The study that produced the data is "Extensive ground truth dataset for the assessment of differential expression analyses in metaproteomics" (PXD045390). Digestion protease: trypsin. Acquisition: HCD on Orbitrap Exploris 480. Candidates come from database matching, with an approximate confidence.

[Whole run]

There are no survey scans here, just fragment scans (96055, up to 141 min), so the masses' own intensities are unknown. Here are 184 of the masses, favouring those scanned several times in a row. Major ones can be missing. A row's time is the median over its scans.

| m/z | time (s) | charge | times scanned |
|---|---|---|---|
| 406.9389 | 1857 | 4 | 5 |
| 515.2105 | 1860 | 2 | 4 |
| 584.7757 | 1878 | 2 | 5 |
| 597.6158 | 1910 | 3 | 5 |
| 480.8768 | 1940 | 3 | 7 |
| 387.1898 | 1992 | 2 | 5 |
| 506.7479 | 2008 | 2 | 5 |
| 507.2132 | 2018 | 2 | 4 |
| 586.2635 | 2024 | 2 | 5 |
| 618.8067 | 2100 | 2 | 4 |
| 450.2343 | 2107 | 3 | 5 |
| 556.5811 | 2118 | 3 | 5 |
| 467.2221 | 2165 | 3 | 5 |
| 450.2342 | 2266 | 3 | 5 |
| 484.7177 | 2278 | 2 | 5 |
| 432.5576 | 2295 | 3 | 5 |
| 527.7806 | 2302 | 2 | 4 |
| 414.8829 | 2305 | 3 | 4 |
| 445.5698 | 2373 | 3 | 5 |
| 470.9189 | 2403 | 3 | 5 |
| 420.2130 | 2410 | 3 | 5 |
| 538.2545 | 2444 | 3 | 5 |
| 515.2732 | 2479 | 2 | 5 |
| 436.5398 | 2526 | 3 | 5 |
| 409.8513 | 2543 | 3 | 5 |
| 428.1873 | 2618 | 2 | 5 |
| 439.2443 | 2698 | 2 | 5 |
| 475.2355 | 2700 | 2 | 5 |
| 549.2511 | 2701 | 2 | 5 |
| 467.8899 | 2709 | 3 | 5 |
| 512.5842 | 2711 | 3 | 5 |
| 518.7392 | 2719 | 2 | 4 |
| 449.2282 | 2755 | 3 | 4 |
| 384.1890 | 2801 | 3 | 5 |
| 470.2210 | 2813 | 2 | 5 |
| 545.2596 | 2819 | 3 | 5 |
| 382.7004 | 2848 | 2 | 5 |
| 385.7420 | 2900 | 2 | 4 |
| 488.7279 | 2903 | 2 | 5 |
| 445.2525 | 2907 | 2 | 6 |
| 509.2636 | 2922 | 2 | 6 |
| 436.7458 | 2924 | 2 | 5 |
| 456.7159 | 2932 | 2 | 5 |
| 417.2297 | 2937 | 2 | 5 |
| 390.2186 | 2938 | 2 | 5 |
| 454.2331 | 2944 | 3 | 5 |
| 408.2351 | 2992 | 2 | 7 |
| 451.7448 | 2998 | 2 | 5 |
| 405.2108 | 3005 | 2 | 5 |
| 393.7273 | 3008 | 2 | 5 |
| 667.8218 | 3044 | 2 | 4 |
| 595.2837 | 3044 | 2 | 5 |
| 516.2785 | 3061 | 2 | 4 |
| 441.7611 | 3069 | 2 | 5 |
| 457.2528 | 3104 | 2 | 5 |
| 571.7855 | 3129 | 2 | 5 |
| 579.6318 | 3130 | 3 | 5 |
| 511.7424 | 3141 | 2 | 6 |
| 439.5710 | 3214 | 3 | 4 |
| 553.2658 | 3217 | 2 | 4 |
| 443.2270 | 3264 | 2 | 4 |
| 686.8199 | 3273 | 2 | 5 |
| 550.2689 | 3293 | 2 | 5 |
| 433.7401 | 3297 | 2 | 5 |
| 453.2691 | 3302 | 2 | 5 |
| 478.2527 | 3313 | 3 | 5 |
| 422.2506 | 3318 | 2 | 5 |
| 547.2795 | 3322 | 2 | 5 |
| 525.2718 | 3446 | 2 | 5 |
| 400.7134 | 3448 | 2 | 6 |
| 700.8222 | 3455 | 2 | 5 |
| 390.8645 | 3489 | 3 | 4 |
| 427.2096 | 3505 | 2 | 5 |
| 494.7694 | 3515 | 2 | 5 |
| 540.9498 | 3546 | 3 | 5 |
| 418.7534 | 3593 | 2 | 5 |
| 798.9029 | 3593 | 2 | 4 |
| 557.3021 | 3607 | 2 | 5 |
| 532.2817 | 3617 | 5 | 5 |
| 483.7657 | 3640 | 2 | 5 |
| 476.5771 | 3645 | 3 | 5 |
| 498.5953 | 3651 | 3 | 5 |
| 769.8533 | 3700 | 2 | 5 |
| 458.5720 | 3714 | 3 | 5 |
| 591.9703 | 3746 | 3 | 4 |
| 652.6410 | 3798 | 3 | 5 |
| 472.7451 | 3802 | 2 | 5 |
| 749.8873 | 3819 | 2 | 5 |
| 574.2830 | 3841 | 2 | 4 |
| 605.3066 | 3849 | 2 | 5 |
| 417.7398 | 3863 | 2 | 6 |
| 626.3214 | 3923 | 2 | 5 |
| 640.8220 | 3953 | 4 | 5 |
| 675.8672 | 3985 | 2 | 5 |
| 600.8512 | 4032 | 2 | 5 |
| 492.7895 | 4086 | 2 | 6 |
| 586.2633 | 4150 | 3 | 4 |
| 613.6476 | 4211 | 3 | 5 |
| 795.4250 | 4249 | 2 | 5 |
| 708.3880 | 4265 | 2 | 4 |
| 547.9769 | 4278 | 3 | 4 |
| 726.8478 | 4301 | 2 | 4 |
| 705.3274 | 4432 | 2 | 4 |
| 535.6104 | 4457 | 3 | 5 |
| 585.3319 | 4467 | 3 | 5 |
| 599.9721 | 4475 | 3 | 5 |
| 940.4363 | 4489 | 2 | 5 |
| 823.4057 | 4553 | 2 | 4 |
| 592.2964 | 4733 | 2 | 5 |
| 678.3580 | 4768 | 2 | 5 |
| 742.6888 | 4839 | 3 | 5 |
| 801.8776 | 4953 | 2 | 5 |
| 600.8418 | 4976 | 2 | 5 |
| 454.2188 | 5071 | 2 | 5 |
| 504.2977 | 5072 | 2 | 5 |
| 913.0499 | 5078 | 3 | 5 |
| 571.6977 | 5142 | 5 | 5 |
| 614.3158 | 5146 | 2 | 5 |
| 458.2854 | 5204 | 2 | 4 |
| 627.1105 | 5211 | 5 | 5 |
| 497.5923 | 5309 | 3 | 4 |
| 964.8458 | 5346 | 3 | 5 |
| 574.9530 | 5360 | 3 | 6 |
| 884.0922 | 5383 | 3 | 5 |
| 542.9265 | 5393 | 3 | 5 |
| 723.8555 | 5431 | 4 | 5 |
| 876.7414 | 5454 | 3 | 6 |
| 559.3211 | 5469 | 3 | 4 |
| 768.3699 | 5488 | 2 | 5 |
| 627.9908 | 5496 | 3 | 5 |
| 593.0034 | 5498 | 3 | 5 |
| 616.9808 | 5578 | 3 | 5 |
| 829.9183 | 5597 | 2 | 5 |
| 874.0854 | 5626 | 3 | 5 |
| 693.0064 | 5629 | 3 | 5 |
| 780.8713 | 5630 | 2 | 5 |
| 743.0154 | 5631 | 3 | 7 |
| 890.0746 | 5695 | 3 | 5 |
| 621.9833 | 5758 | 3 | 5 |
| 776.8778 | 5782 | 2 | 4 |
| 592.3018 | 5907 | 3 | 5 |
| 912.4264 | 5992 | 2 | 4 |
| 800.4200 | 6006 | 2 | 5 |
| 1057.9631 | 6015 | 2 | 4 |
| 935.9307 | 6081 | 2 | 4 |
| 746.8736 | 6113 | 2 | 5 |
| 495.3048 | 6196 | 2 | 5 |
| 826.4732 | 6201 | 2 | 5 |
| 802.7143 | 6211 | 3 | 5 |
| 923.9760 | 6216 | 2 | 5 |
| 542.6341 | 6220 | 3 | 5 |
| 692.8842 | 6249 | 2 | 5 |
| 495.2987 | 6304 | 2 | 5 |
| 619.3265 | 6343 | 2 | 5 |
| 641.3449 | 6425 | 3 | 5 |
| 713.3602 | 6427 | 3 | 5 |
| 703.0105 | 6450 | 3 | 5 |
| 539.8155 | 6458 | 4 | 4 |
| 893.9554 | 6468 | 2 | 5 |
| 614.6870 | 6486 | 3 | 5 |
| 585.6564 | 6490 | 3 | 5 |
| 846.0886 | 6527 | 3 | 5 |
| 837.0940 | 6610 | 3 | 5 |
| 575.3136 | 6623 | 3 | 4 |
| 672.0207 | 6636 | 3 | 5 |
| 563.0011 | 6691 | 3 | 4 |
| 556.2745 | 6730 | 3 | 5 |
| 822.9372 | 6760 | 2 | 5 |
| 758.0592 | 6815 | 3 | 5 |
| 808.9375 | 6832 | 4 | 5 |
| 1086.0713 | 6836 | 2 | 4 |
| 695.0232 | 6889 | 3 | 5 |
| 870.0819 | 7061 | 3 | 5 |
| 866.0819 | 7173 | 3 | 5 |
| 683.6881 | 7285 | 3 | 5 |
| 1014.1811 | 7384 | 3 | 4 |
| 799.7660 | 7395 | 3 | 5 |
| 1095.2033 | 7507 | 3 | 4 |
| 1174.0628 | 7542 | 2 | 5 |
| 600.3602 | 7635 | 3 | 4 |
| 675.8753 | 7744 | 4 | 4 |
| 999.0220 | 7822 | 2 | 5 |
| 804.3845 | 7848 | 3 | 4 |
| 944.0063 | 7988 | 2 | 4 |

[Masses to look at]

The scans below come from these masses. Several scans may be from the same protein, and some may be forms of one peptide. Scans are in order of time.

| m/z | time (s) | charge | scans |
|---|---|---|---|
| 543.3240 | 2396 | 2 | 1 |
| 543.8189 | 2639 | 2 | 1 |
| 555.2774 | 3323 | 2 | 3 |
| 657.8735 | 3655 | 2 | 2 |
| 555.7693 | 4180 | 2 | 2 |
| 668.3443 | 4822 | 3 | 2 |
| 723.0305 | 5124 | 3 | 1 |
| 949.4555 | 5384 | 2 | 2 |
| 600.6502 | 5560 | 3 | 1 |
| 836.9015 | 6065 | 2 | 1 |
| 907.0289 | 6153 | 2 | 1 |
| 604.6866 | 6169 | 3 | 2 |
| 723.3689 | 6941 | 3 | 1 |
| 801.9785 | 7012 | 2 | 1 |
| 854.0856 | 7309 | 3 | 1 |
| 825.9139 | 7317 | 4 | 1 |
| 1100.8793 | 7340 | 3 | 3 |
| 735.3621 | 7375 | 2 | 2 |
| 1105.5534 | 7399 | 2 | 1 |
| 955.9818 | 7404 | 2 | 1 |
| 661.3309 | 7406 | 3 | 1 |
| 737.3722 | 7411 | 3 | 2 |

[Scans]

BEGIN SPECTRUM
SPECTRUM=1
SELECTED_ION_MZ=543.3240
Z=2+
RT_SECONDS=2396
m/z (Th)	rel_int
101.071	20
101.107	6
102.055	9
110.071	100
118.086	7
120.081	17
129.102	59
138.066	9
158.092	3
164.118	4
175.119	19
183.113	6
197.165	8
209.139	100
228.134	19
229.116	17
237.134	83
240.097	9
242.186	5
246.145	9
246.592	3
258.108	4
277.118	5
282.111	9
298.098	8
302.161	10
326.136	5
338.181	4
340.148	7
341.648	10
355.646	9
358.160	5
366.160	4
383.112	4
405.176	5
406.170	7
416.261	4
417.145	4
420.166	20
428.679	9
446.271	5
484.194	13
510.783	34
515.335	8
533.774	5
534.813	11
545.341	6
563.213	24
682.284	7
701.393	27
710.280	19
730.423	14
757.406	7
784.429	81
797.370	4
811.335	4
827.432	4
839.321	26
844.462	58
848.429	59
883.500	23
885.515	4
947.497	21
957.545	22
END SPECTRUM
Peak identities: 175.119 y1, 446.271 y4, 545.341 y5, 730.423 y7, 844.462 y8, 957.545 y9, 242.186 b2, 158.092 y1-NH3, 827.432 y8-NH3, 101.107 a1, 534.813 parent-NH3^2+, 101.071 Q immonium
Sequences that fit:
1. KINGQVLTGR [high, 90%]
Further peaks fit a co-eluting peptide: HVM(ox)GEVAGIR, charge 2, m/z 542.78; its peaks: 237.134 b2, 416.261 y4, 701.393 y7, 848.429 y8, 947.497 y9

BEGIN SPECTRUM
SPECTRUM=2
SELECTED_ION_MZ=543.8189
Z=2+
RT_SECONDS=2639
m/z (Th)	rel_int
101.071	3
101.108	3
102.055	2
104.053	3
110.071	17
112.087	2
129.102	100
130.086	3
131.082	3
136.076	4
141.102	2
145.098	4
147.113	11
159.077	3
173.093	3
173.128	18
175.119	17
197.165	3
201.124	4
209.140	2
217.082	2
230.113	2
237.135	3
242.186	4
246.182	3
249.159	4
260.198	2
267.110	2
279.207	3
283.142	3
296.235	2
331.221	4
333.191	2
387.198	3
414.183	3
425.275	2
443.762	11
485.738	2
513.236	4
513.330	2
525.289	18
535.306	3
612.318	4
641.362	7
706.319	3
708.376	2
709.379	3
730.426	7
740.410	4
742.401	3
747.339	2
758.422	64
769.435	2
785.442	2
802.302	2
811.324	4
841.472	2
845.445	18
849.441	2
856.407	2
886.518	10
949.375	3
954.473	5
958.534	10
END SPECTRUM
Compared with scan 1, the neutral mass is about 0.99 Da heavier. The peaks in common include scan 1's b2, y1 and y7. Moved by the same mass: that scan's y8 to 845.445, y9 to 958.534.
Peak identities: 175.119 y1, 333.191 y3, 730.426 y7, 845.445 y8, 958.534 y9, 242.186 b2, 641.362 b6, 101.108 a1, 535.306 parent-NH3^2+, 101.071 Q immonium, 112.087 R-NH3 immonium
Sequences that fit:
1. KIN(deam)GQVLTGR [high, 90%]

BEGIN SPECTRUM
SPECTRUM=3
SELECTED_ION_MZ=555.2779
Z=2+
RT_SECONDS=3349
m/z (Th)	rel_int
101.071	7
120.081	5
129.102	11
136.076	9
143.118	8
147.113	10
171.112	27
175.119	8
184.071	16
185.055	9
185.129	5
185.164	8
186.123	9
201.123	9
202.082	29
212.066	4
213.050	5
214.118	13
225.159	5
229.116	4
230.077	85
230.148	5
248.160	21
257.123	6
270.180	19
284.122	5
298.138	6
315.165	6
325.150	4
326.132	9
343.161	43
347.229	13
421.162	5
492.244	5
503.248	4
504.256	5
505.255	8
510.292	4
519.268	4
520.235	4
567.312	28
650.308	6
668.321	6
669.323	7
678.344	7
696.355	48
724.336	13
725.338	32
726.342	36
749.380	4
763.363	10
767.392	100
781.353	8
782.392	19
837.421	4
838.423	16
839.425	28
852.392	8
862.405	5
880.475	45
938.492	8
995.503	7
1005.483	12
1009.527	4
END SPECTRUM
Peak identities: 147.113 y1, 248.160 y2, 347.229 y3, 510.292 y4, 567.312 y5, 696.355 y6, 767.392 y7, 880.475 y8, 995.503 y9, 230.077 b2, 343.161 b3, 129.102 y1-H2O, 230.148 y2-H2O, 678.344 y6-H2O, 749.380 y7-H2O, 212.066 b2-H2O, 213.050 b2-NH3, 325.150 b3-H2O, 326.132 b3-NH3, 202.082 a2, 315.165 a3, 185.129 int. LA, 201.123 int. VT, 229.116 int. DL, 136.076 Y immonium
Sequences that fit:
1. NDLAEGYVTK [very high, 99%]
Further peaks fit a co-eluting peptide: VAVIGYGSQGR, charge 2, m/z 553.80; its peaks: 171.112 b2, 175.119 y1, 270.180 b3, 504.256 y5, 724.336 y7, 837.421 y8

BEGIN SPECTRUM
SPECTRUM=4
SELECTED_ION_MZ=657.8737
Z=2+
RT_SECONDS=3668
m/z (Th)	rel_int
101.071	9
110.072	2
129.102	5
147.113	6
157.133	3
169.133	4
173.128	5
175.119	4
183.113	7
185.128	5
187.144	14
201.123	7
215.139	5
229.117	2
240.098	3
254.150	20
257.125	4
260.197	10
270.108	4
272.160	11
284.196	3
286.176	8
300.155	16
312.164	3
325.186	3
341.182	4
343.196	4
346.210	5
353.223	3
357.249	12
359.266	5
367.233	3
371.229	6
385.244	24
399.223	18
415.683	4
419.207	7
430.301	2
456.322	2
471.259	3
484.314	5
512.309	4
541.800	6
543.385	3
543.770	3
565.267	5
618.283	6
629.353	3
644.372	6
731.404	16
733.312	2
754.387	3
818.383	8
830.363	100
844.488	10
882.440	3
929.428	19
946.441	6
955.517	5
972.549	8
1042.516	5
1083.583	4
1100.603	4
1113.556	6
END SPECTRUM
Peak identities: 147.113 y1, 346.210 y3, 644.372 y6, 731.404 y7, 844.488 y8, 972.549 y9, 1100.603 y10, 215.139 b2, 343.196 b3, 471.259 b4, 129.102 y1-H2O, 955.517 y9-NH3, 1083.583 y10-NH3, 541.800 y10-H2O^2+, 325.186 b3-H2O, 187.144 a2, 101.071 Q immonium
Sequences that fit:
1. TLQQLSGQIAQK [very high, 99%]
Further peaks fit a co-eluting peptide: VTALVPDEEGGAR, charge 2, m/z 657.34; its peaks: 175.119 y1, 201.123 b2, 272.160 b3, 385.244 b4, 484.314 b5, 618.283 y6, 733.312 y7, 830.363 y8, 929.428 y9, 1042.516 y10, 1113.556 y11

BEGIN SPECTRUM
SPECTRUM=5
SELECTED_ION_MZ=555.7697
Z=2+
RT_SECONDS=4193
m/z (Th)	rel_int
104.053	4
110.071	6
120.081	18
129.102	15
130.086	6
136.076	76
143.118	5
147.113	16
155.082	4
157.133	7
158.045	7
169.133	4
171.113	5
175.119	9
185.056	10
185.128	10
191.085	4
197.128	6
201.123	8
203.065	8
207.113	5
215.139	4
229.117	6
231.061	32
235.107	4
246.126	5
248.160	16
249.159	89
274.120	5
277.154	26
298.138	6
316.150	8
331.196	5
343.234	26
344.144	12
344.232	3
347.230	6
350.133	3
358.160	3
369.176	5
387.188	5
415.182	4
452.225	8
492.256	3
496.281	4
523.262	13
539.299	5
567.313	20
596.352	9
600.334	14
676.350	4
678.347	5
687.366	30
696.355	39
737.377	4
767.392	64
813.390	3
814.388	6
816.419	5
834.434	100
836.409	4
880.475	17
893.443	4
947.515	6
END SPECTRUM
Against scan 3, the neutral mass is about 0.98 Da heavier. Recurring here: that scan's y1, y2, y3, y5, y6, y7 and y8. Moved by the same mass: that scan's b2 to 231.061, b3 to 344.144.
Peak identities: 147.113 y1, 248.160 y2, 347.230 y3, 567.313 y5, 696.355 y6, 767.392 y7, 880.475 y8, 231.061 b2, 344.144 b3, 415.182 b4, 129.102 y1-H2O, 130.086 y1-NH3, 678.347 y6-H2O, 203.065 a2, 316.150 a3, 387.188 a4, 350.133 int. EGY, 136.076 Y immonium
Sequences that fit:
1. N(deam)DLAEGYVTK [very high, 98%]

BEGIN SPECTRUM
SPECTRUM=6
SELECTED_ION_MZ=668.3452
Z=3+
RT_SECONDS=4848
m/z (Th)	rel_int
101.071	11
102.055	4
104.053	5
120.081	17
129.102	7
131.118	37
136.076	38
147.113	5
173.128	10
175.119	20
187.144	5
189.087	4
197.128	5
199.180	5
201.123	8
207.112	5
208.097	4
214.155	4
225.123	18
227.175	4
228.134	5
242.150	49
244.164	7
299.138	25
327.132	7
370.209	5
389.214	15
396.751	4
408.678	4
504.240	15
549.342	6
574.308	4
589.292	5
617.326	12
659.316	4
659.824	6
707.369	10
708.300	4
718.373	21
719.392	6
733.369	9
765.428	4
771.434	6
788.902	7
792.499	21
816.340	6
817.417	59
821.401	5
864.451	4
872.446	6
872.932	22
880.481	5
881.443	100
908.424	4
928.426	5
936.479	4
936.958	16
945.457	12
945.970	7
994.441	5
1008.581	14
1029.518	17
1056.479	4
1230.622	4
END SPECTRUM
Peak identities: 175.119 y1, 389.214 y3, 504.240 y4, 617.326 y5, 718.373 y6, 1029.518 y9, 707.369 y12^2+, 788.902 y13^2+, 817.417 y14^2+, 881.443 y15^2+, 242.150 b2, 370.209 b3, 872.932 y15-NH3^2+, 936.958 y16-NH3^2+, 225.123 b2-NH3, 214.155 a2, 173.128 int. VT-CO, 201.123 int. VT, 101.071 Q immonium, 136.076 Y immonium
Sequences that fit:
1. LQQGYLRDPDVTIDVDR [very high, 99%]

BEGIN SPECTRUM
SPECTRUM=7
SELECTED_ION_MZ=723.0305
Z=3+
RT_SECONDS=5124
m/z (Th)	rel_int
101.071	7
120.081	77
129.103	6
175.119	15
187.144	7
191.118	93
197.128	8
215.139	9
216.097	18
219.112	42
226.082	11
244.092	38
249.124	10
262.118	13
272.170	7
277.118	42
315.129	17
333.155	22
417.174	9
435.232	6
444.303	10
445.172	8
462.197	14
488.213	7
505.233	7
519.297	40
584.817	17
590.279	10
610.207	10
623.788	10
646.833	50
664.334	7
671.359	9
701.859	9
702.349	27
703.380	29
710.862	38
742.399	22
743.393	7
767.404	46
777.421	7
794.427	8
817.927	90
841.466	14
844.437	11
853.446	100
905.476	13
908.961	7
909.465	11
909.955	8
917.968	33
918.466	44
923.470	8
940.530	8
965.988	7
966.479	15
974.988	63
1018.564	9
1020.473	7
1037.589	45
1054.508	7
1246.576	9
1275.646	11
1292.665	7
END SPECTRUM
Peak identities: 175.119 y1, 444.303 y3, 703.380 y6, 1292.665 y11, 646.833 y11^2+, 710.862 y12^2+, 767.404 y13^2+, 817.927 y14^2+, 853.446 y15^2+, 917.968 y16^2+, 974.988 y17^2+, 219.112 b2, 333.155 b3, 462.197 b4, 701.859 y12-H2O^2+, 702.349 y12-NH3^2+, 844.437 y15-H2O^2+, 908.961 y16-H2O^2+, 965.988 y17-H2O^2+, 966.479 y17-NH3^2+, 445.172 b4-NH3, 191.118 a2, 187.144 int. TI-CO, 197.128 int. TI-H2O, 215.139 int. TI, 216.097 int. NE-CO, 226.082 int. NE-H2O, 244.092 int. NE, 262.118 int. FN, 315.129 int. NEA, 590.279 int. PYTLD, 101.071 Q immonium, 120.081 F immonium, 909.465 y16-H2O^2+ 13C, 918.466 y16^2+ 13C
Sequences that fit:
1. AFNEATIQPYTLDSGDRLR [very high, 99%]

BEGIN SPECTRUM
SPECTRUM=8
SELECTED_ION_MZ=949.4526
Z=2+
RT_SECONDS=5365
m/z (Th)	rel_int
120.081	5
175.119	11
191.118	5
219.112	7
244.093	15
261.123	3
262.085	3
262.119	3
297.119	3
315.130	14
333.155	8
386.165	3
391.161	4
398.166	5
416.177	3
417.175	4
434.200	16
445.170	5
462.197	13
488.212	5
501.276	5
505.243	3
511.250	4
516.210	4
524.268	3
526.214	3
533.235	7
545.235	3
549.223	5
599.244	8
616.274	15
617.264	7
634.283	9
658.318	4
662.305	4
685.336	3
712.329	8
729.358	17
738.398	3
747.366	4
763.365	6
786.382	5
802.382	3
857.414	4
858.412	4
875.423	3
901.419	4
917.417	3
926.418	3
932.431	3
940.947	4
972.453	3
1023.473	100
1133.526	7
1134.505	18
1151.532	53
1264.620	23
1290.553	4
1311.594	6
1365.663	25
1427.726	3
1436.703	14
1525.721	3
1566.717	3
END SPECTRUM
Against scan 7, this peptide measures about 269.18 Da lighter. The peaks in common include scan 7's b2, b3, b4 and y1. Shifted by that mass: scan 7's y6 to 434.200 (y4 here), y11 to 1023.473 (y9 here).
Peak identities: 175.119 y1, 434.200 y4, 549.223 y5, 662.305 y6, 763.365 y7, 926.418 y8, 1023.473 y9, 1151.532 y10, 1264.620 y11, 1365.663 y12, 1436.703 y13, 219.112 b2, 333.155 b3, 462.197 b4, 533.235 b5, 634.283 b6, 747.366 b7, 875.423 b8, 417.175 y4-NH3, 1133.526 y10-H2O, 1134.505 y10-NH3, 445.170 b4-NH3, 516.210 b5-NH3, 616.274 b6-H2O, 729.358 b7-H2O, 857.414 b8-H2O, 191.118 a2, 505.243 a5, 244.093 int. NE, 261.123 int. PY, 262.119 int. FN, 297.119 int. NEA-H2O, 315.130 int. NEA, 391.161 int. FNE, 416.177 int. NEAT, 120.081 F immonium, 858.412 b8-H2O 13C
Sequences that fit:
1. AFNEATIQPYTLDSGDR [very high, 99%]

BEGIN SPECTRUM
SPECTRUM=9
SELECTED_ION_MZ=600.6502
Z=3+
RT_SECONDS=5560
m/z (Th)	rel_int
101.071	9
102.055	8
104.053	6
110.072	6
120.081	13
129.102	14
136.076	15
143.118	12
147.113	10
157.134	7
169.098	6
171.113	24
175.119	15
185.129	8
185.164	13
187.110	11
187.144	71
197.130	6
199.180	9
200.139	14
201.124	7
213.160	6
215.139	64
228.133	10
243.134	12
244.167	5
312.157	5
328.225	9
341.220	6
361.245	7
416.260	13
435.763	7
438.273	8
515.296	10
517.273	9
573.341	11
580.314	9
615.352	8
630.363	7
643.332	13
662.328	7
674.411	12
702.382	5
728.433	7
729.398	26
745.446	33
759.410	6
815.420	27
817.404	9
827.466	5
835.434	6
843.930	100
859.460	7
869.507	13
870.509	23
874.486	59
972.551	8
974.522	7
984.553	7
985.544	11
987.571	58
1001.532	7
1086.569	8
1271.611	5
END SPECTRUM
Peak identities: 175.119 y1, 416.260 y3, 580.314 y9^2+, 729.398 y12^2+, 815.420 y14^2+, 843.930 y15^2+, 171.113 b2, 228.133 b3, 143.118 a2, 200.139 a3, 101.071 Q immonium, 120.081 F immonium
Sequences that fit:
1. IGGDGLQPLRDFDQIR [high, 90%]

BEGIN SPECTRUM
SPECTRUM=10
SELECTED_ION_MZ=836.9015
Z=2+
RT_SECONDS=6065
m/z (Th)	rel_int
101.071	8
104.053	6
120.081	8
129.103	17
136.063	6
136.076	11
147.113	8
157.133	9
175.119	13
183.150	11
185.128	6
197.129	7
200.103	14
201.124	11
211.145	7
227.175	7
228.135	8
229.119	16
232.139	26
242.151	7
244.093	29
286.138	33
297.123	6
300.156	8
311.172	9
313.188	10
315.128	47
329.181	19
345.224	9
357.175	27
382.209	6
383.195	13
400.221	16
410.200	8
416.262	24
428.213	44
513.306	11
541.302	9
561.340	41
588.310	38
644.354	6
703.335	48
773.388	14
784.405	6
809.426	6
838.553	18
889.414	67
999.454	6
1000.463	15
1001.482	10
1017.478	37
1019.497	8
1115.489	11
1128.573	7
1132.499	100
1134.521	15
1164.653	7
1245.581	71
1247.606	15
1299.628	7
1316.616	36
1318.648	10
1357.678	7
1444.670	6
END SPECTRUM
Peak identities: 175.119 y1, 232.139 y2, 345.224 y3, 416.262 y4, 588.310 y6, 703.335 y7, 889.414 y8, 1017.478 y9, 1132.499 y10, 1245.581 y11, 1316.616 y12, 1444.670 y14, 229.119 b2, 286.138 b3, 357.175 b4, 428.213 b5, 541.302 b6, 999.454 y9-H2O, 1115.489 y10-NH3, 410.200 b5-H2O, 201.124 a2, 329.181 a4, 400.221 a5, 157.133 int. AL-CO, 185.128 int. AL, 200.103 int. GAA, 242.151 int. ALG, 244.093 int. DQ, 300.156 int. ALD, 313.188 int. GAAL, 315.128 int. DGAA, 101.071 Q immonium
Sequences that fit:
1. LDGAALDQWDGDALGR [very high, 99%]

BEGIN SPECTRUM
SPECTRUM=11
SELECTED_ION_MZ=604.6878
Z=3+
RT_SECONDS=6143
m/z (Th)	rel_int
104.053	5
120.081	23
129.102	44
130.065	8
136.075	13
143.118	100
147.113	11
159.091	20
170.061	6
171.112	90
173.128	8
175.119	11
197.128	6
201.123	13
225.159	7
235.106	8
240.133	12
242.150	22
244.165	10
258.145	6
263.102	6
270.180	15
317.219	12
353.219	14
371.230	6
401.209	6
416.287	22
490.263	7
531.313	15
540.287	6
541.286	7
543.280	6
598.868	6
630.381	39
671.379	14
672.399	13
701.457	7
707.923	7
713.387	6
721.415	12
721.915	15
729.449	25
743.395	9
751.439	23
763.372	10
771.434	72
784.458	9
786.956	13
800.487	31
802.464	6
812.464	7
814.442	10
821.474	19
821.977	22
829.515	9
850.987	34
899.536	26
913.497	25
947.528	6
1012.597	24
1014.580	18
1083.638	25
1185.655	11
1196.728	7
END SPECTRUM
Peak identities: 147.113 y1, 317.219 y3, 416.287 y4, 531.313 y5, 630.381 y6, 729.449 y7, 800.487 y8, 1014.580 y10, 721.415 y14^2+, 821.474 y16^2+, 171.112 b2, 270.180 b3, 371.230 b4, 913.497 b9, 129.102 y1-H2O, 812.464 y16-H2O^2+, 353.219 b4-H2O, 143.118 a2, 173.128 int. VT-CO, 201.123 int. VT, 240.133 int. EK-H2O, 258.145 int. EK, 721.915 y14^2+ 13C, 821.977 y16^2+ 13C
Sequences that fit:
1. GIVTGIEKDVAVVDVGLK [very high, 99%]
Further peaks fit a co-eluting peptide: LGAASAFLALKPSEVALR, charge 3, m/z 605.36; its peaks: 175.119 y1, 242.150 b3, 771.434 y7, 899.536 y8, 1196.728 y11

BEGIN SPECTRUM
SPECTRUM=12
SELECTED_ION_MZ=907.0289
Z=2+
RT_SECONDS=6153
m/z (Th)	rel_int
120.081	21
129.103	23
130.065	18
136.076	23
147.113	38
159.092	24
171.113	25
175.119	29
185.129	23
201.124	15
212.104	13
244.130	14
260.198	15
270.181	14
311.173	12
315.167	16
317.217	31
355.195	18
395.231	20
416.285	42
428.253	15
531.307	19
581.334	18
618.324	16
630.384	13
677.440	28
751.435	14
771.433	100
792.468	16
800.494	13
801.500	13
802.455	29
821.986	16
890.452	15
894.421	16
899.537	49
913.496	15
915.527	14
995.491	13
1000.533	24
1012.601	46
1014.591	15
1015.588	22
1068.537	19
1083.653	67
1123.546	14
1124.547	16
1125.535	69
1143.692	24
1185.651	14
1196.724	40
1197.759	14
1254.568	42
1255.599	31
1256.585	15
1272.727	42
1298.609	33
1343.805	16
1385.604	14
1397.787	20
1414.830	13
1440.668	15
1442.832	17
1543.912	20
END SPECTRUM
Peak identities: 147.113 y1, 260.198 y2, 317.217 y3, 416.285 y4, 531.307 y5, 630.384 y6, 800.494 y8, 1014.591 y10, 171.113 b2, 270.181 b3, 428.253 b5, 913.496 b9, 129.103 y1-H2O, 801.500 y8 13C, 1015.588 y10 13C
Sequences that fit:
1. GIVTGIEKDVAVVDVGLK via the M+1 peak [very high, 99%]

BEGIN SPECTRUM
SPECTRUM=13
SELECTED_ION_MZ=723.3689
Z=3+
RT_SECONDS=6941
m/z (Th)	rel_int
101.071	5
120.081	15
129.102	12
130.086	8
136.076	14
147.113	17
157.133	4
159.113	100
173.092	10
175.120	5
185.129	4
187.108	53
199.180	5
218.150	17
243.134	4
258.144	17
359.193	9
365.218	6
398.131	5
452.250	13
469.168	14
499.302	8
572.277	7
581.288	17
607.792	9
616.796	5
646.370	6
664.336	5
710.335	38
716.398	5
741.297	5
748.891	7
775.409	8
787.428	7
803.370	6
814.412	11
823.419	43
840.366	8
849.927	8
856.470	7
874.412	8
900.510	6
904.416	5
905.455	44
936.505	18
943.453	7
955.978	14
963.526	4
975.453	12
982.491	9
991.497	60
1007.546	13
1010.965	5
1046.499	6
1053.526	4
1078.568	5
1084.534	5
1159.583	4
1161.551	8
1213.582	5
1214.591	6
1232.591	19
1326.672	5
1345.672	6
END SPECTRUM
Peak identities: 147.113 y1, 218.150 y2, 365.218 y3, 452.250 y4, 581.288 y5, 710.335 y6, 823.419 y7, 936.505 y8, 1007.546 y9, 1078.568 y10, 905.455 y16^2+, 955.978 y17^2+, 991.497 y18^2+, 187.108 b2, 258.144 b3, 359.193 b4, 943.453 b9, 1161.551 b11, 1232.591 b12, 616.796 b12^2+, 1345.672 b13, 129.102 y1-H2O, 130.086 y1-NH3, 982.491 y18-H2O^2+, 572.277 b11-H2O^2+, 607.792 b12-H2O^2+, 664.336 b13-H2O^2+, 849.927 b16-H2O^2+, 159.113 a2, 157.133 int. AL-CO, 173.092 int. AT, 185.129 int. AL, 243.134 int. LE, 120.081 F immonium
Sequences that fit:
1. SVATPSREDFAALLEESFAK [very high, 99%]

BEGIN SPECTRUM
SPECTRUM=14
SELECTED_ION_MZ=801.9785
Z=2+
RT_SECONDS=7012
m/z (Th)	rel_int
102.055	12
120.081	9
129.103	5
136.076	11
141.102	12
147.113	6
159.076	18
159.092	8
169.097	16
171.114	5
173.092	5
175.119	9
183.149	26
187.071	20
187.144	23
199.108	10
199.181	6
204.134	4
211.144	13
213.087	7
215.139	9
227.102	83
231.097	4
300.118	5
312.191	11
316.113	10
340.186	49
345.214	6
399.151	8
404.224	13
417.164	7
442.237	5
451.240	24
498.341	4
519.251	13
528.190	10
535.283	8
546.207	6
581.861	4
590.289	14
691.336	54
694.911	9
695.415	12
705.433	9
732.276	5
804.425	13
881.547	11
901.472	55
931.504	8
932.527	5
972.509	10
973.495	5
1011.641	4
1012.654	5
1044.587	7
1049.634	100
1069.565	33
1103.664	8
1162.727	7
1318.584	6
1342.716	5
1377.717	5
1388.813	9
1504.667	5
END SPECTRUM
Peak identities: 147.113 y1, 345.214 y3, 881.547 y9, 1049.634 y11, 1162.727 y12, 581.861 y12^2+, 1388.813 y14, 694.911 y14^2+, 215.139 b2, 312.191 b3, 129.103 y1-H2O, 187.144 a2, 340.186 int. IPE, 102.055 E immonium, 695.415 y14^2+ 13C
Sequences that fit:
1. TIPEIPAPLALAAPTK [very high, 99%]

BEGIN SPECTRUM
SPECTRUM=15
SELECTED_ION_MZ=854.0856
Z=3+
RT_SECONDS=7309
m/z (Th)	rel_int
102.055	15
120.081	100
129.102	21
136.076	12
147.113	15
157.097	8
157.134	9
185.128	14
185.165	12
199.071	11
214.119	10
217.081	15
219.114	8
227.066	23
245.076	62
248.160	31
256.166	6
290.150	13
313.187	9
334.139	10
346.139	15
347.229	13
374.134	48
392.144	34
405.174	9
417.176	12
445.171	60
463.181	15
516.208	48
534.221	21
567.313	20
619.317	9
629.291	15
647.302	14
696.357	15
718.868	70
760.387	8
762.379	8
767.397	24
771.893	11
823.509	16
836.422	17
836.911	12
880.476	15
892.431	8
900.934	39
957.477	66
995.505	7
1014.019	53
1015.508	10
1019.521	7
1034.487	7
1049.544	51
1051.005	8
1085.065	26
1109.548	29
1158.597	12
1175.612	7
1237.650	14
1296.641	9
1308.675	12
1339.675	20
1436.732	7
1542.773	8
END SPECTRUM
Compared with scan 3, this peptide measures about 1450.69 Da heavier. Shared peaks include that scan's y1, y2, y3, y5, y6, y7, y8 and y9.
Peak identities: 147.113 y1, 248.160 y2, 347.229 y3, 567.313 y5, 696.357 y6, 767.397 y7, 880.476 y8, 995.505 y9, 1109.548 y10, 1237.650 y11, 619.317 y11^2+, 1308.675 y12, 1542.773 y14, 771.893 y14^2+, 836.422 y15^2+, 900.934 y16^2+, 957.477 y17^2+, 1014.019 y18^2+, 1049.544 y19^2+, 1085.065 y20^2+, 1158.597 y21^2+, 245.076 b2, 392.144 b3, 463.181 b4, 534.221 b5, 647.302 b6, 760.387 b7, 129.102 y1-H2O, 892.431 y16-NH3^2+, 227.066 b2-H2O, 374.134 b3-H2O, 445.171 b4-H2O, 516.208 b5-H2O, 629.291 b6-H2O, 102.055 a1, 217.081 a2, 157.134 int. AL-CO, 185.128 int. AL, 219.114 int. FA, 256.166 int. AAL, 290.150 int. FAA, 334.139 int. DFA, 405.174 int. DFAA, 120.081 F immonium, 136.076 Y immonium
Sequences that fit:
1. EDFAALLEESFAKNDLAEGYVTK [very high, 99%]

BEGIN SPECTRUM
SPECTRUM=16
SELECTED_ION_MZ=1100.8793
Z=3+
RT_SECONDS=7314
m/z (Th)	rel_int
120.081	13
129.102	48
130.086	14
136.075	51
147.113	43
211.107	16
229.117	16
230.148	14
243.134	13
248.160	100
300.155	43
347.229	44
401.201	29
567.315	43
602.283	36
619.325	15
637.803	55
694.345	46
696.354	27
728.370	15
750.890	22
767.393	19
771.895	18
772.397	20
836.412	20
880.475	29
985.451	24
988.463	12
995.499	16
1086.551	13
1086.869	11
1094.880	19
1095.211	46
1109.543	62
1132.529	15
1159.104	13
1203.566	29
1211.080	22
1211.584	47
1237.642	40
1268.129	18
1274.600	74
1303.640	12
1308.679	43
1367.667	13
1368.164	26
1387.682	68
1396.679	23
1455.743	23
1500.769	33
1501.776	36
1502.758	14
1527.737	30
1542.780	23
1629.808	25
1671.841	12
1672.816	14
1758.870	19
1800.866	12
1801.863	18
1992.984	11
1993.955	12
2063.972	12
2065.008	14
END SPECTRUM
Relative to scan 15, this peptide measures about 740.38 Da heavier. Recurring here: scan 15's y9, y10, y11, y11^2+, y12, y14, y14^2+ and y15^2+. Shifted by that mass: scan 15's b2 to 985.451 (b9 here), b3 to 1132.529 (b10 here), b4 to 1203.566 (b11 here), b5 to 1274.600 (b12 here), b6 to 1387.682 (b13 here).
Peak identities: 147.113 y1, 248.160 y2, 347.229 y3, 567.315 y5, 696.354 y6, 767.393 y7, 880.475 y8, 995.499 y9, 1109.543 y10, 1237.642 y11, 619.325 y11^2+, 1308.679 y12, 1455.743 y13, 728.370 y13^2+, 1542.780 y14, 771.895 y14^2+, 1671.841 y15, 836.412 y15^2+, 1800.866 y16, 229.117 b2, 300.155 b3, 401.201 b4, 985.451 b9, 1132.529 b10, 1203.566 b11, 602.283 b11^2+, 1274.600 b12, 637.803 b12^2+, 1387.682 b13, 694.345 b13^2+, 1500.769 b14, 750.890 b14^2+, 1629.808 b15, 1758.870 b16, 2063.972 b19, 1211.080 b22^2+, 1367.667 b25^2+, 129.102 y1-H2O, 130.086 y1-NH3, 230.148 y2-H2O, 1527.737 y28-H2O^2+, 211.107 b2-H2O, 988.463 b18-NH3^2+, 1094.880 parent-H2O^3+, 1095.211 parent-NH3^3+, 243.134 int. LE, 120.081 F immonium, 136.075 Y immonium, 772.397 y14^2+ 13C, 1211.584 b22^2+ 13C, 1368.164 b25^2+ 13C, 1501.776 b14 13C, 1801.863 y16 13C
Sequences that fit:
1. (ac)-SVATPSREDFAALLEESFAKNDLAEGYVTK [very high, 99%]

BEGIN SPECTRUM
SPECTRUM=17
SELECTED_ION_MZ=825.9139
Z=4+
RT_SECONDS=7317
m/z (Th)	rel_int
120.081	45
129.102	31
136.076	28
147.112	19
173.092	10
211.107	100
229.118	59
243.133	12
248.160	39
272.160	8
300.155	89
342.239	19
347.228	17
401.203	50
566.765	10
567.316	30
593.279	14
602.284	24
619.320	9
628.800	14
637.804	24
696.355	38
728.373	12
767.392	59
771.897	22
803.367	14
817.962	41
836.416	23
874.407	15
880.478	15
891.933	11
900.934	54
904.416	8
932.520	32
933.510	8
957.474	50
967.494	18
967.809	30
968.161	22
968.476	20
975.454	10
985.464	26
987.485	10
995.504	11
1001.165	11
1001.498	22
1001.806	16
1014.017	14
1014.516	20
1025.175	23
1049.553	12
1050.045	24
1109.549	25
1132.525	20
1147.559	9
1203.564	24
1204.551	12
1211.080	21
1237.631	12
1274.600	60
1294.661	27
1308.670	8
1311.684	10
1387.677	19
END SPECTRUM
The same neutral mass as scan 16, in a different charge state and at about the same time. The peaks in common include scan 16's y9, y10, y11, y11^2+, y12, y13^2+, y14^2+ and y15^2+.
Peak identities: 147.112 y1, 248.160 y2, 347.228 y3, 567.316 y5, 696.355 y6, 767.392 y7, 880.478 y8, 995.504 y9, 1109.549 y10, 1237.631 y11, 619.320 y11^2+, 1308.670 y12, 728.373 y13^2+, 771.897 y14^2+, 836.416 y15^2+, 900.934 y16^2+, 957.474 y17^2+, 1014.017 y18^2+, 1001.165 y27^3+, 229.118 b2, 300.155 b3, 401.203 b4, 985.464 b9, 1132.525 b10, 566.765 b10^2+, 1203.564 b11, 602.284 b11^2+, 1274.600 b12, 637.804 b12^2+, 1387.677 b13, 1211.080 b22^2+, 129.102 y1-H2O, 891.933 y16-H2O^2+, 211.107 b2-H2O, 593.279 b11-H2O^2+, 628.800 b12-H2O^2+, 272.160 a3, 173.092 int. AT, 243.133 int. LE, 120.081 F immonium, 136.076 Y immonium, 1001.498 y27^3+ 13C, 1014.516 y18^2+ 13C
Sequences that fit:
1. (ac)-SVATPSREDFAALLEESFAKNDLAEGYVTK [very high, 99%]

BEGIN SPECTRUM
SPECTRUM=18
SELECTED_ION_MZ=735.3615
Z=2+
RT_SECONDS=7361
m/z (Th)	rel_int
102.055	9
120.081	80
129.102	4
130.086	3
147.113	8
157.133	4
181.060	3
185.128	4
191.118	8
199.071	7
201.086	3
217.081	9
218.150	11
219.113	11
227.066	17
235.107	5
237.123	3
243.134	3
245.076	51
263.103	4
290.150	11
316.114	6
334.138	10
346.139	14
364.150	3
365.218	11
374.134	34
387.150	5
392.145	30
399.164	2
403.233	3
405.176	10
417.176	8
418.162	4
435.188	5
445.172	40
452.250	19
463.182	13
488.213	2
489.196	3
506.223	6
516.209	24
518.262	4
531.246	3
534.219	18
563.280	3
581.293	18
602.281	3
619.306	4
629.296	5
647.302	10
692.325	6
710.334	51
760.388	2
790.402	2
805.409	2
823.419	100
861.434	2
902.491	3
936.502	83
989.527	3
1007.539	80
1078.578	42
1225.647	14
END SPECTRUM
Compared with scan 13, the neutral mass is about 698.38 Da lighter. Shared peaks include that scan's y3, y4, y5, y6, y7, y8, y9 and y10. Shifted by that mass: scan 13's b9 to 245.076 (b2 here), b11 to 463.182 (b4 here), b12 to 534.219 (b5 here), b13 to 647.302 (b6 here).
Peak identities: 147.113 y1, 218.150 y2, 365.218 y3, 452.250 y4, 581.293 y5, 710.334 y6, 823.419 y7, 936.502 y8, 1007.539 y9, 1078.578 y10, 1225.647 y11, 245.076 b2, 392.145 b3, 463.182 b4, 534.219 b5, 647.302 b6, 760.388 b7, 129.102 y1-H2O, 130.086 y1-NH3, 563.280 y5-H2O, 692.325 y6-H2O, 805.409 y7-H2O, 989.527 y9-H2O, 227.066 b2-H2O, 374.134 b3-H2O, 445.172 b4-H2O, 516.209 b5-H2O, 629.296 b6-H2O, 102.055 a1, 217.081 a2, 364.150 a3, 435.188 a4, 506.223 a5, 619.306 a6, 157.133 int. AL-CO, 185.128 int. AL, 191.118 int. FA-CO, 219.113 int. FA, 235.107 int. SF, 243.134 int. LE, 263.103 int. DF, 290.150 int. FAA, 334.138 int. DFA, 403.233 int. FAAL, 405.176 int. DFAA, 120.081 F immonium
Sequences that fit:
1. EDFAALLEESFAK [very high, 99%]

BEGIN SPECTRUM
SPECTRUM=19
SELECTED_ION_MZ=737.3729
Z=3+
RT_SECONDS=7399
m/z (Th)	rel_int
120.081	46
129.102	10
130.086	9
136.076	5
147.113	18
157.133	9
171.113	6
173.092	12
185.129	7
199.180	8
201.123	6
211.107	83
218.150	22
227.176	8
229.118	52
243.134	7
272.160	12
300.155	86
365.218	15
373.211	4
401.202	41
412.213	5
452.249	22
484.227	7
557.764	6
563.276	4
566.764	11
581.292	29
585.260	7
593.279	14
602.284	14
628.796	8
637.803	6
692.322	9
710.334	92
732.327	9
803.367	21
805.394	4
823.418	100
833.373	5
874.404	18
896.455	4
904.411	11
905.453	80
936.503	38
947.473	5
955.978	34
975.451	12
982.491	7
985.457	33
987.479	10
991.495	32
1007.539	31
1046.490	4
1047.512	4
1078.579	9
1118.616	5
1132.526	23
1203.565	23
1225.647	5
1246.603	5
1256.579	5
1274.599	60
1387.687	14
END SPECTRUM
Compared with scan 13, the neutral mass is about 42.01 Da heavier. The peaks in common include scan 13's y6, y7, y8, y9, y10, y16^2+, y17^2+ and y18^2+. Shifted by that mass: that scan's b2 to 229.118, b3 to 300.155, b4 to 401.202, b9 to 985.457, b11 to 1203.565.
Peak identities: 147.113 y1, 218.150 y2, 365.218 y3, 452.249 y4, 581.292 y5, 710.334 y6, 823.418 y7, 412.213 y7^2+, 936.503 y8, 1007.539 y9, 1078.579 y10, 1225.647 y11, 905.453 y16^2+, 955.978 y17^2+, 991.495 y18^2+, 229.118 b2, 300.155 b3, 401.202 b4, 985.457 b9, 1132.526 b10, 566.764 b10^2+, 1203.565 b11, 602.284 b11^2+, 1274.599 b12, 637.803 b12^2+, 1387.687 b13, 129.102 y1-H2O, 130.086 y1-NH3, 563.276 y5-H2O, 692.322 y6-H2O, 896.455 y16-H2O^2+, 982.491 y18-H2O^2+, 211.107 b2-H2O, 484.227 b9-H2O^2+, 557.764 b10-H2O^2+, 593.279 b11-H2O^2+, 1256.579 b12-H2O, 628.796 b12-H2O^2+, 201.123 a2, 272.160 a3, 1246.603 a12, 157.133 int. AL-CO, 171.113 int. VA, 173.092 int. AT, 185.129 int. AL, 199.180 int. LL-CO, 227.176 int. LL, 243.134 int. LE, 585.260 int. PSRED, 732.327 int. PSREDF, 120.081 F immonium
Sequences that fit:
1. (ac)-SVATPSREDFAALLEESFAK [very high, 99%]

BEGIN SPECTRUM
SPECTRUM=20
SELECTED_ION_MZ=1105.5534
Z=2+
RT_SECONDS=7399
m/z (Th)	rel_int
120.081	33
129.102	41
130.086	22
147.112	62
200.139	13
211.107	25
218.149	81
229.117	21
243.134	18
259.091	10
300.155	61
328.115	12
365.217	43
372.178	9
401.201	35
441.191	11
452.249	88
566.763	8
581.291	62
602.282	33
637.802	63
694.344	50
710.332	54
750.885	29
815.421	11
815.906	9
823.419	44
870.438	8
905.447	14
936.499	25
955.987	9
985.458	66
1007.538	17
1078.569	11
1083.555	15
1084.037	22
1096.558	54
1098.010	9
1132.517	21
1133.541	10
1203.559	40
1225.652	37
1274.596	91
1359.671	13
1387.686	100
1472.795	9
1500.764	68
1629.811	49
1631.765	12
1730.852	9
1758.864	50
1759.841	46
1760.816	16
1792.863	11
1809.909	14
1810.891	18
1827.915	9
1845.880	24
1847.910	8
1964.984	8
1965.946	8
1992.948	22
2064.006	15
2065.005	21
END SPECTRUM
Same neutral mass as scan 19, at another charge and at about the same time. Recurring here: scan 19's y5, y6, y7, y8, y9, y10, y11 and y16^2+.
Peak identities: 147.112 y1, 218.149 y2, 365.217 y3, 452.249 y4, 581.291 y5, 710.332 y6, 823.419 y7, 936.499 y8, 1007.538 y9, 1078.569 y10, 1225.652 y11, 1809.909 y16, 905.447 y16^2+, 229.117 b2, 300.155 b3, 401.201 b4, 870.438 b8, 985.458 b9, 1132.517 b10, 566.763 b10^2+, 1203.559 b11, 602.282 b11^2+, 1274.596 b12, 637.802 b12^2+, 1387.686 b13, 694.344 b13^2+, 1500.764 b14, 750.885 b14^2+, 1629.811 b15, 1758.864 b16, 1845.880 b17, 1992.948 b18, 129.102 y1-H2O, 130.086 y1-NH3, 200.139 y2-H2O, 1792.863 y16-NH3, 211.107 b2-H2O, 1730.852 a16, 243.134 int. LE, 259.091 int. EE, 372.178 int. LEE, 120.081 F immonium
Sequences that fit:
1. (ac)-SVATPSREDFAALLEESFAK [very high, 99%]

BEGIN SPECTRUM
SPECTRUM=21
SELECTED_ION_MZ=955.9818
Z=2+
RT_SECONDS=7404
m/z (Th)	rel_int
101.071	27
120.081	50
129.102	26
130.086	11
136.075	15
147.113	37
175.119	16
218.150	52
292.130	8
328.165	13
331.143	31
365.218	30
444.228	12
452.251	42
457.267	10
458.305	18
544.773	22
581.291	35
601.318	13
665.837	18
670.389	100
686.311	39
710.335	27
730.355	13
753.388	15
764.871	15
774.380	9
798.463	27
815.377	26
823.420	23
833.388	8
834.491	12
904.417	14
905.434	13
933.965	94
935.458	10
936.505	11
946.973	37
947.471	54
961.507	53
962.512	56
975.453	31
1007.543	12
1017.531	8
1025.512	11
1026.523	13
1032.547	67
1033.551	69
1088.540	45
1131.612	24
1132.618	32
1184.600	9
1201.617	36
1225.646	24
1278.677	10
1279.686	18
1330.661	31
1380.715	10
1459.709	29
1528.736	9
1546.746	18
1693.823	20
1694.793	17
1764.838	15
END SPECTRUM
Relative to scan 13, this peptide measures about 257.14 Da lighter. The peaks in common include scan 13's y2, y3, y4, y5, y6, y7, y8 and y9. Shifted by that mass: scan 13's b9 to 686.311 (b6 here), b11 to 904.417 (b8 here), b12 to 975.453 (b9 here), b13 to 1088.540 (b10 here).
Peak identities: 147.113 y1, 218.150 y2, 365.218 y3, 452.251 y4, 581.291 y5, 710.335 y6, 823.420 y7, 936.505 y8, 1007.543 y9, 1225.646 y11, 686.311 b6, 904.417 b8, 975.453 b9, 1088.540 b10, 544.773 b10^2+, 1201.617 b11, 601.318 b11^2+, 1330.661 b12, 665.837 b12^2+, 1459.709 b13, 730.355 b13^2+, 1546.746 b14, 1764.838 b16, 129.102 y1-H2O, 130.086 y1-NH3, 1184.600 b11-NH3, 1528.736 b14-H2O, 764.871 b14-H2O^2+, 946.973 parent-H2O^2+, 947.471 parent-NH3^2+, 120.081 F immonium
Sequences that fit:
1. TPSREDFAALLEESFAK [very high, 99%]

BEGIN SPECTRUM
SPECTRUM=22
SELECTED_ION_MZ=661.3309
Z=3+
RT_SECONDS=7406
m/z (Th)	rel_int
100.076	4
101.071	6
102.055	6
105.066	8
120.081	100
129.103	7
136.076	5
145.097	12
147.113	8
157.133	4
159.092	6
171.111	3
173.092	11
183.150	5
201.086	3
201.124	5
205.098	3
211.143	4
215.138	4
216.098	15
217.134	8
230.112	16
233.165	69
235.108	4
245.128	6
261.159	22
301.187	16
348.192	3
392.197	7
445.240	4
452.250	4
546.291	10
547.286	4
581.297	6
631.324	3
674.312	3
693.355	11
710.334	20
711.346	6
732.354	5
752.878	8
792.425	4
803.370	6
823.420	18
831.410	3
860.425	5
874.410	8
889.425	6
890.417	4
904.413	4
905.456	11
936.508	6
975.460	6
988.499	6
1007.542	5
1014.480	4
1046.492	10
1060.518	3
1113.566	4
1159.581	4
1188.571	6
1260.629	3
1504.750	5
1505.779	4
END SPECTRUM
Compared with scan 21, the neutral mass is about 71.02 Da heavier. The peaks in common include scan 21's y1, y4, y5, y6, y7, y8 and y9. Shifted by that mass: that scan's b8 to 975.460 (b9 here), b9 to 1046.492 (b10 here), b10 to 1159.581 (b11 here).
Peak identities: 147.113 y1, 452.250 y4, 581.297 y5, 710.334 y6, 823.420 y7, 936.508 y8, 1007.542 y9, 905.456 y16^2+, 173.092 b2, 904.413 b8, 975.460 b9, 1046.492 b10, 1159.581 b11, 129.103 y1-H2O, 201.124 y2-NH3, 348.192 y3-NH3, 874.410 b16-NH3^2+, 145.097 a2, 235.108 int. SF, 102.055 E immonium, 120.081 F immonium
Sequences that fit:
1. ATPSREDFAALLEESFAK [very high, 99%]

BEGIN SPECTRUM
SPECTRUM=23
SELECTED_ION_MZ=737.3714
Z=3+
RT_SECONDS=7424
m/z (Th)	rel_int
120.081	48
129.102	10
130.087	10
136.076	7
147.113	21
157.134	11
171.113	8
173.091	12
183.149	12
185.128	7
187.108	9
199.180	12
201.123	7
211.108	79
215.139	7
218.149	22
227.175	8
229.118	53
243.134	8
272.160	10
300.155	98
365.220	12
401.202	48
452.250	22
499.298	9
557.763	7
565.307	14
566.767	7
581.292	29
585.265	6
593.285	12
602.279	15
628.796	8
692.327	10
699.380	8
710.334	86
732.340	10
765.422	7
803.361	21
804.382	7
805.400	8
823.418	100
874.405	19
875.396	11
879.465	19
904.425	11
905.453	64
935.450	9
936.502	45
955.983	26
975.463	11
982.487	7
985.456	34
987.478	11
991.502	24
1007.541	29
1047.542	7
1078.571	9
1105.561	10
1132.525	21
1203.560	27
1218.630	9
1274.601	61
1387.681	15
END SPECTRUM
Same neutral mass as scan 20, in a different charge state and at about the same time. The peaks in common include that scan's y4, y5, y6, y7, y8, y9, y10 and y16^2+.
Peak identities: 147.113 y1, 218.149 y2, 365.220 y3, 452.250 y4, 581.292 y5, 710.334 y6, 823.418 y7, 936.502 y8, 1007.541 y9, 1078.571 y10, 905.453 y16^2+, 955.983 y17^2+, 991.502 y18^2+, 229.118 b2, 300.155 b3, 401.202 b4, 985.456 b9, 1132.525 b10, 566.767 b10^2+, 1203.560 b11, 602.279 b11^2+, 1274.601 b12, 1387.681 b13, 129.102 y1-H2O, 130.087 y1-NH3, 692.327 y6-H2O, 805.400 y7-H2O, 982.487 y18-H2O^2+, 211.108 b2-H2O, 557.763 b10-H2O^2+, 593.285 b11-H2O^2+, 628.796 b12-H2O^2+, 201.123 a2, 272.160 a3, 157.134 int. AL-CO, 171.113 int. VA, 173.091 int. AT, 185.128 int. AL, 199.180 int. LL-CO, 215.139 int. LE-CO, 227.175 int. LL, 243.134 int. LE, 585.265 int. PSRED, 120.081 F immonium
Sequences that fit:
1. (ac)-SVATPSREDFAALLEESFAK [very high, 99%]

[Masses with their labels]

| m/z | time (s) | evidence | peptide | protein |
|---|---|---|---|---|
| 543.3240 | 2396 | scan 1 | KINGQVLTGR | Polysaccharide export protein (Q1MIQ2) |
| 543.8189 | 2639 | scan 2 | KIN(deam)GQVLTGR | Polysaccharide export protein (Q1MIQ2) |
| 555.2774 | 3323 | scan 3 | NDLAEGYVTK | rpsA |
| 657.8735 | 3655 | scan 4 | TLQQLSGQIAQK | Polysaccharide export protein (Q1MIQ2) |
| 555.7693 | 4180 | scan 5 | N(deam)DLAEGYVTK | rpsA |
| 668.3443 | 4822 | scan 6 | LQQGYLRDPDVTIDVDR | Polysaccharide export protein (Q1MIQ2) |
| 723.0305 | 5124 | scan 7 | AFNEATIQPYTLDSGDRLR | Polysaccharide export protein (Q1MIQ2) |
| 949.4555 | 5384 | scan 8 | AFNEATIQPYTLDSGDR | Polysaccharide export protein (Q1MIQ2) |
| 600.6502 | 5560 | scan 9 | IGGDGLQPLRDFDQIR | prsD |
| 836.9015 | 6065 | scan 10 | LDGAALDQWDGDALGR | prsD |
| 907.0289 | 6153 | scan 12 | GIVTGIEKDVAVVDVGLK via the M+1 peak | rpsA |
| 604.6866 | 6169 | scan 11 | GIVTGIEKDVAVVDVGLK | rpsA |
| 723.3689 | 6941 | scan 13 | SVATPSREDFAALLEESFAK | rpsA |
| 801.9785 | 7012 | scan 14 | TIPEIPAPLALAAPTK | prsD |
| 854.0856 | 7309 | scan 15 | EDFAALLEESFAKNDLAEGYVTK | rpsA |
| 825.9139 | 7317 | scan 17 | (ac)-SVATPSREDFAALLEESFAKNDLAEGYVTK | rpsA |
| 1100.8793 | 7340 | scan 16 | (ac)-SVATPSREDFAALLEESFAKNDLAEGYVTK | rpsA |
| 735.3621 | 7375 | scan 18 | EDFAALLEESFAK | rpsA |
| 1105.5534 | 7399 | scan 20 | (ac)-SVATPSREDFAALLEESFAK | rpsA |
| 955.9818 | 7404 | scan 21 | TPSREDFAALLEESFAK | rpsA |
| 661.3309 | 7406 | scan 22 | ATPSREDFAALLEESFAK | rpsA |
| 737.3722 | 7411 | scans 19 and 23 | (ac)-SVATPSREDFAALLEESFAK | rpsA |

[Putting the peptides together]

- Scans 1, 2, 4, 6, 7 and 8: 5 peptides of Polysaccharide export protein (RL1663, Q1MIQ2, Rhizobium johnstonii). These scans cover residues 33-51, 86-114 and 162-171 of its 191 residues.
- Scans 3, 5, 11, 12, 13, 15, 16, 17, 18, 19, 20, 21, 22 and 23: 8 peptides of 30S ribosomal protein S1 (rpsA, Q1MN58, Rhizobium johnstonii). These scans cover residues 2-49 of its 567 residues.
- Scans 9, 10 and 14: 3 peptides of Transmembrane ABC protein exporter (Type I) component (prsD, Q1MD31, Rhizobium johnstonii). These scans cover residues 113-128, 316-331 and 393-408 of its 588 residues.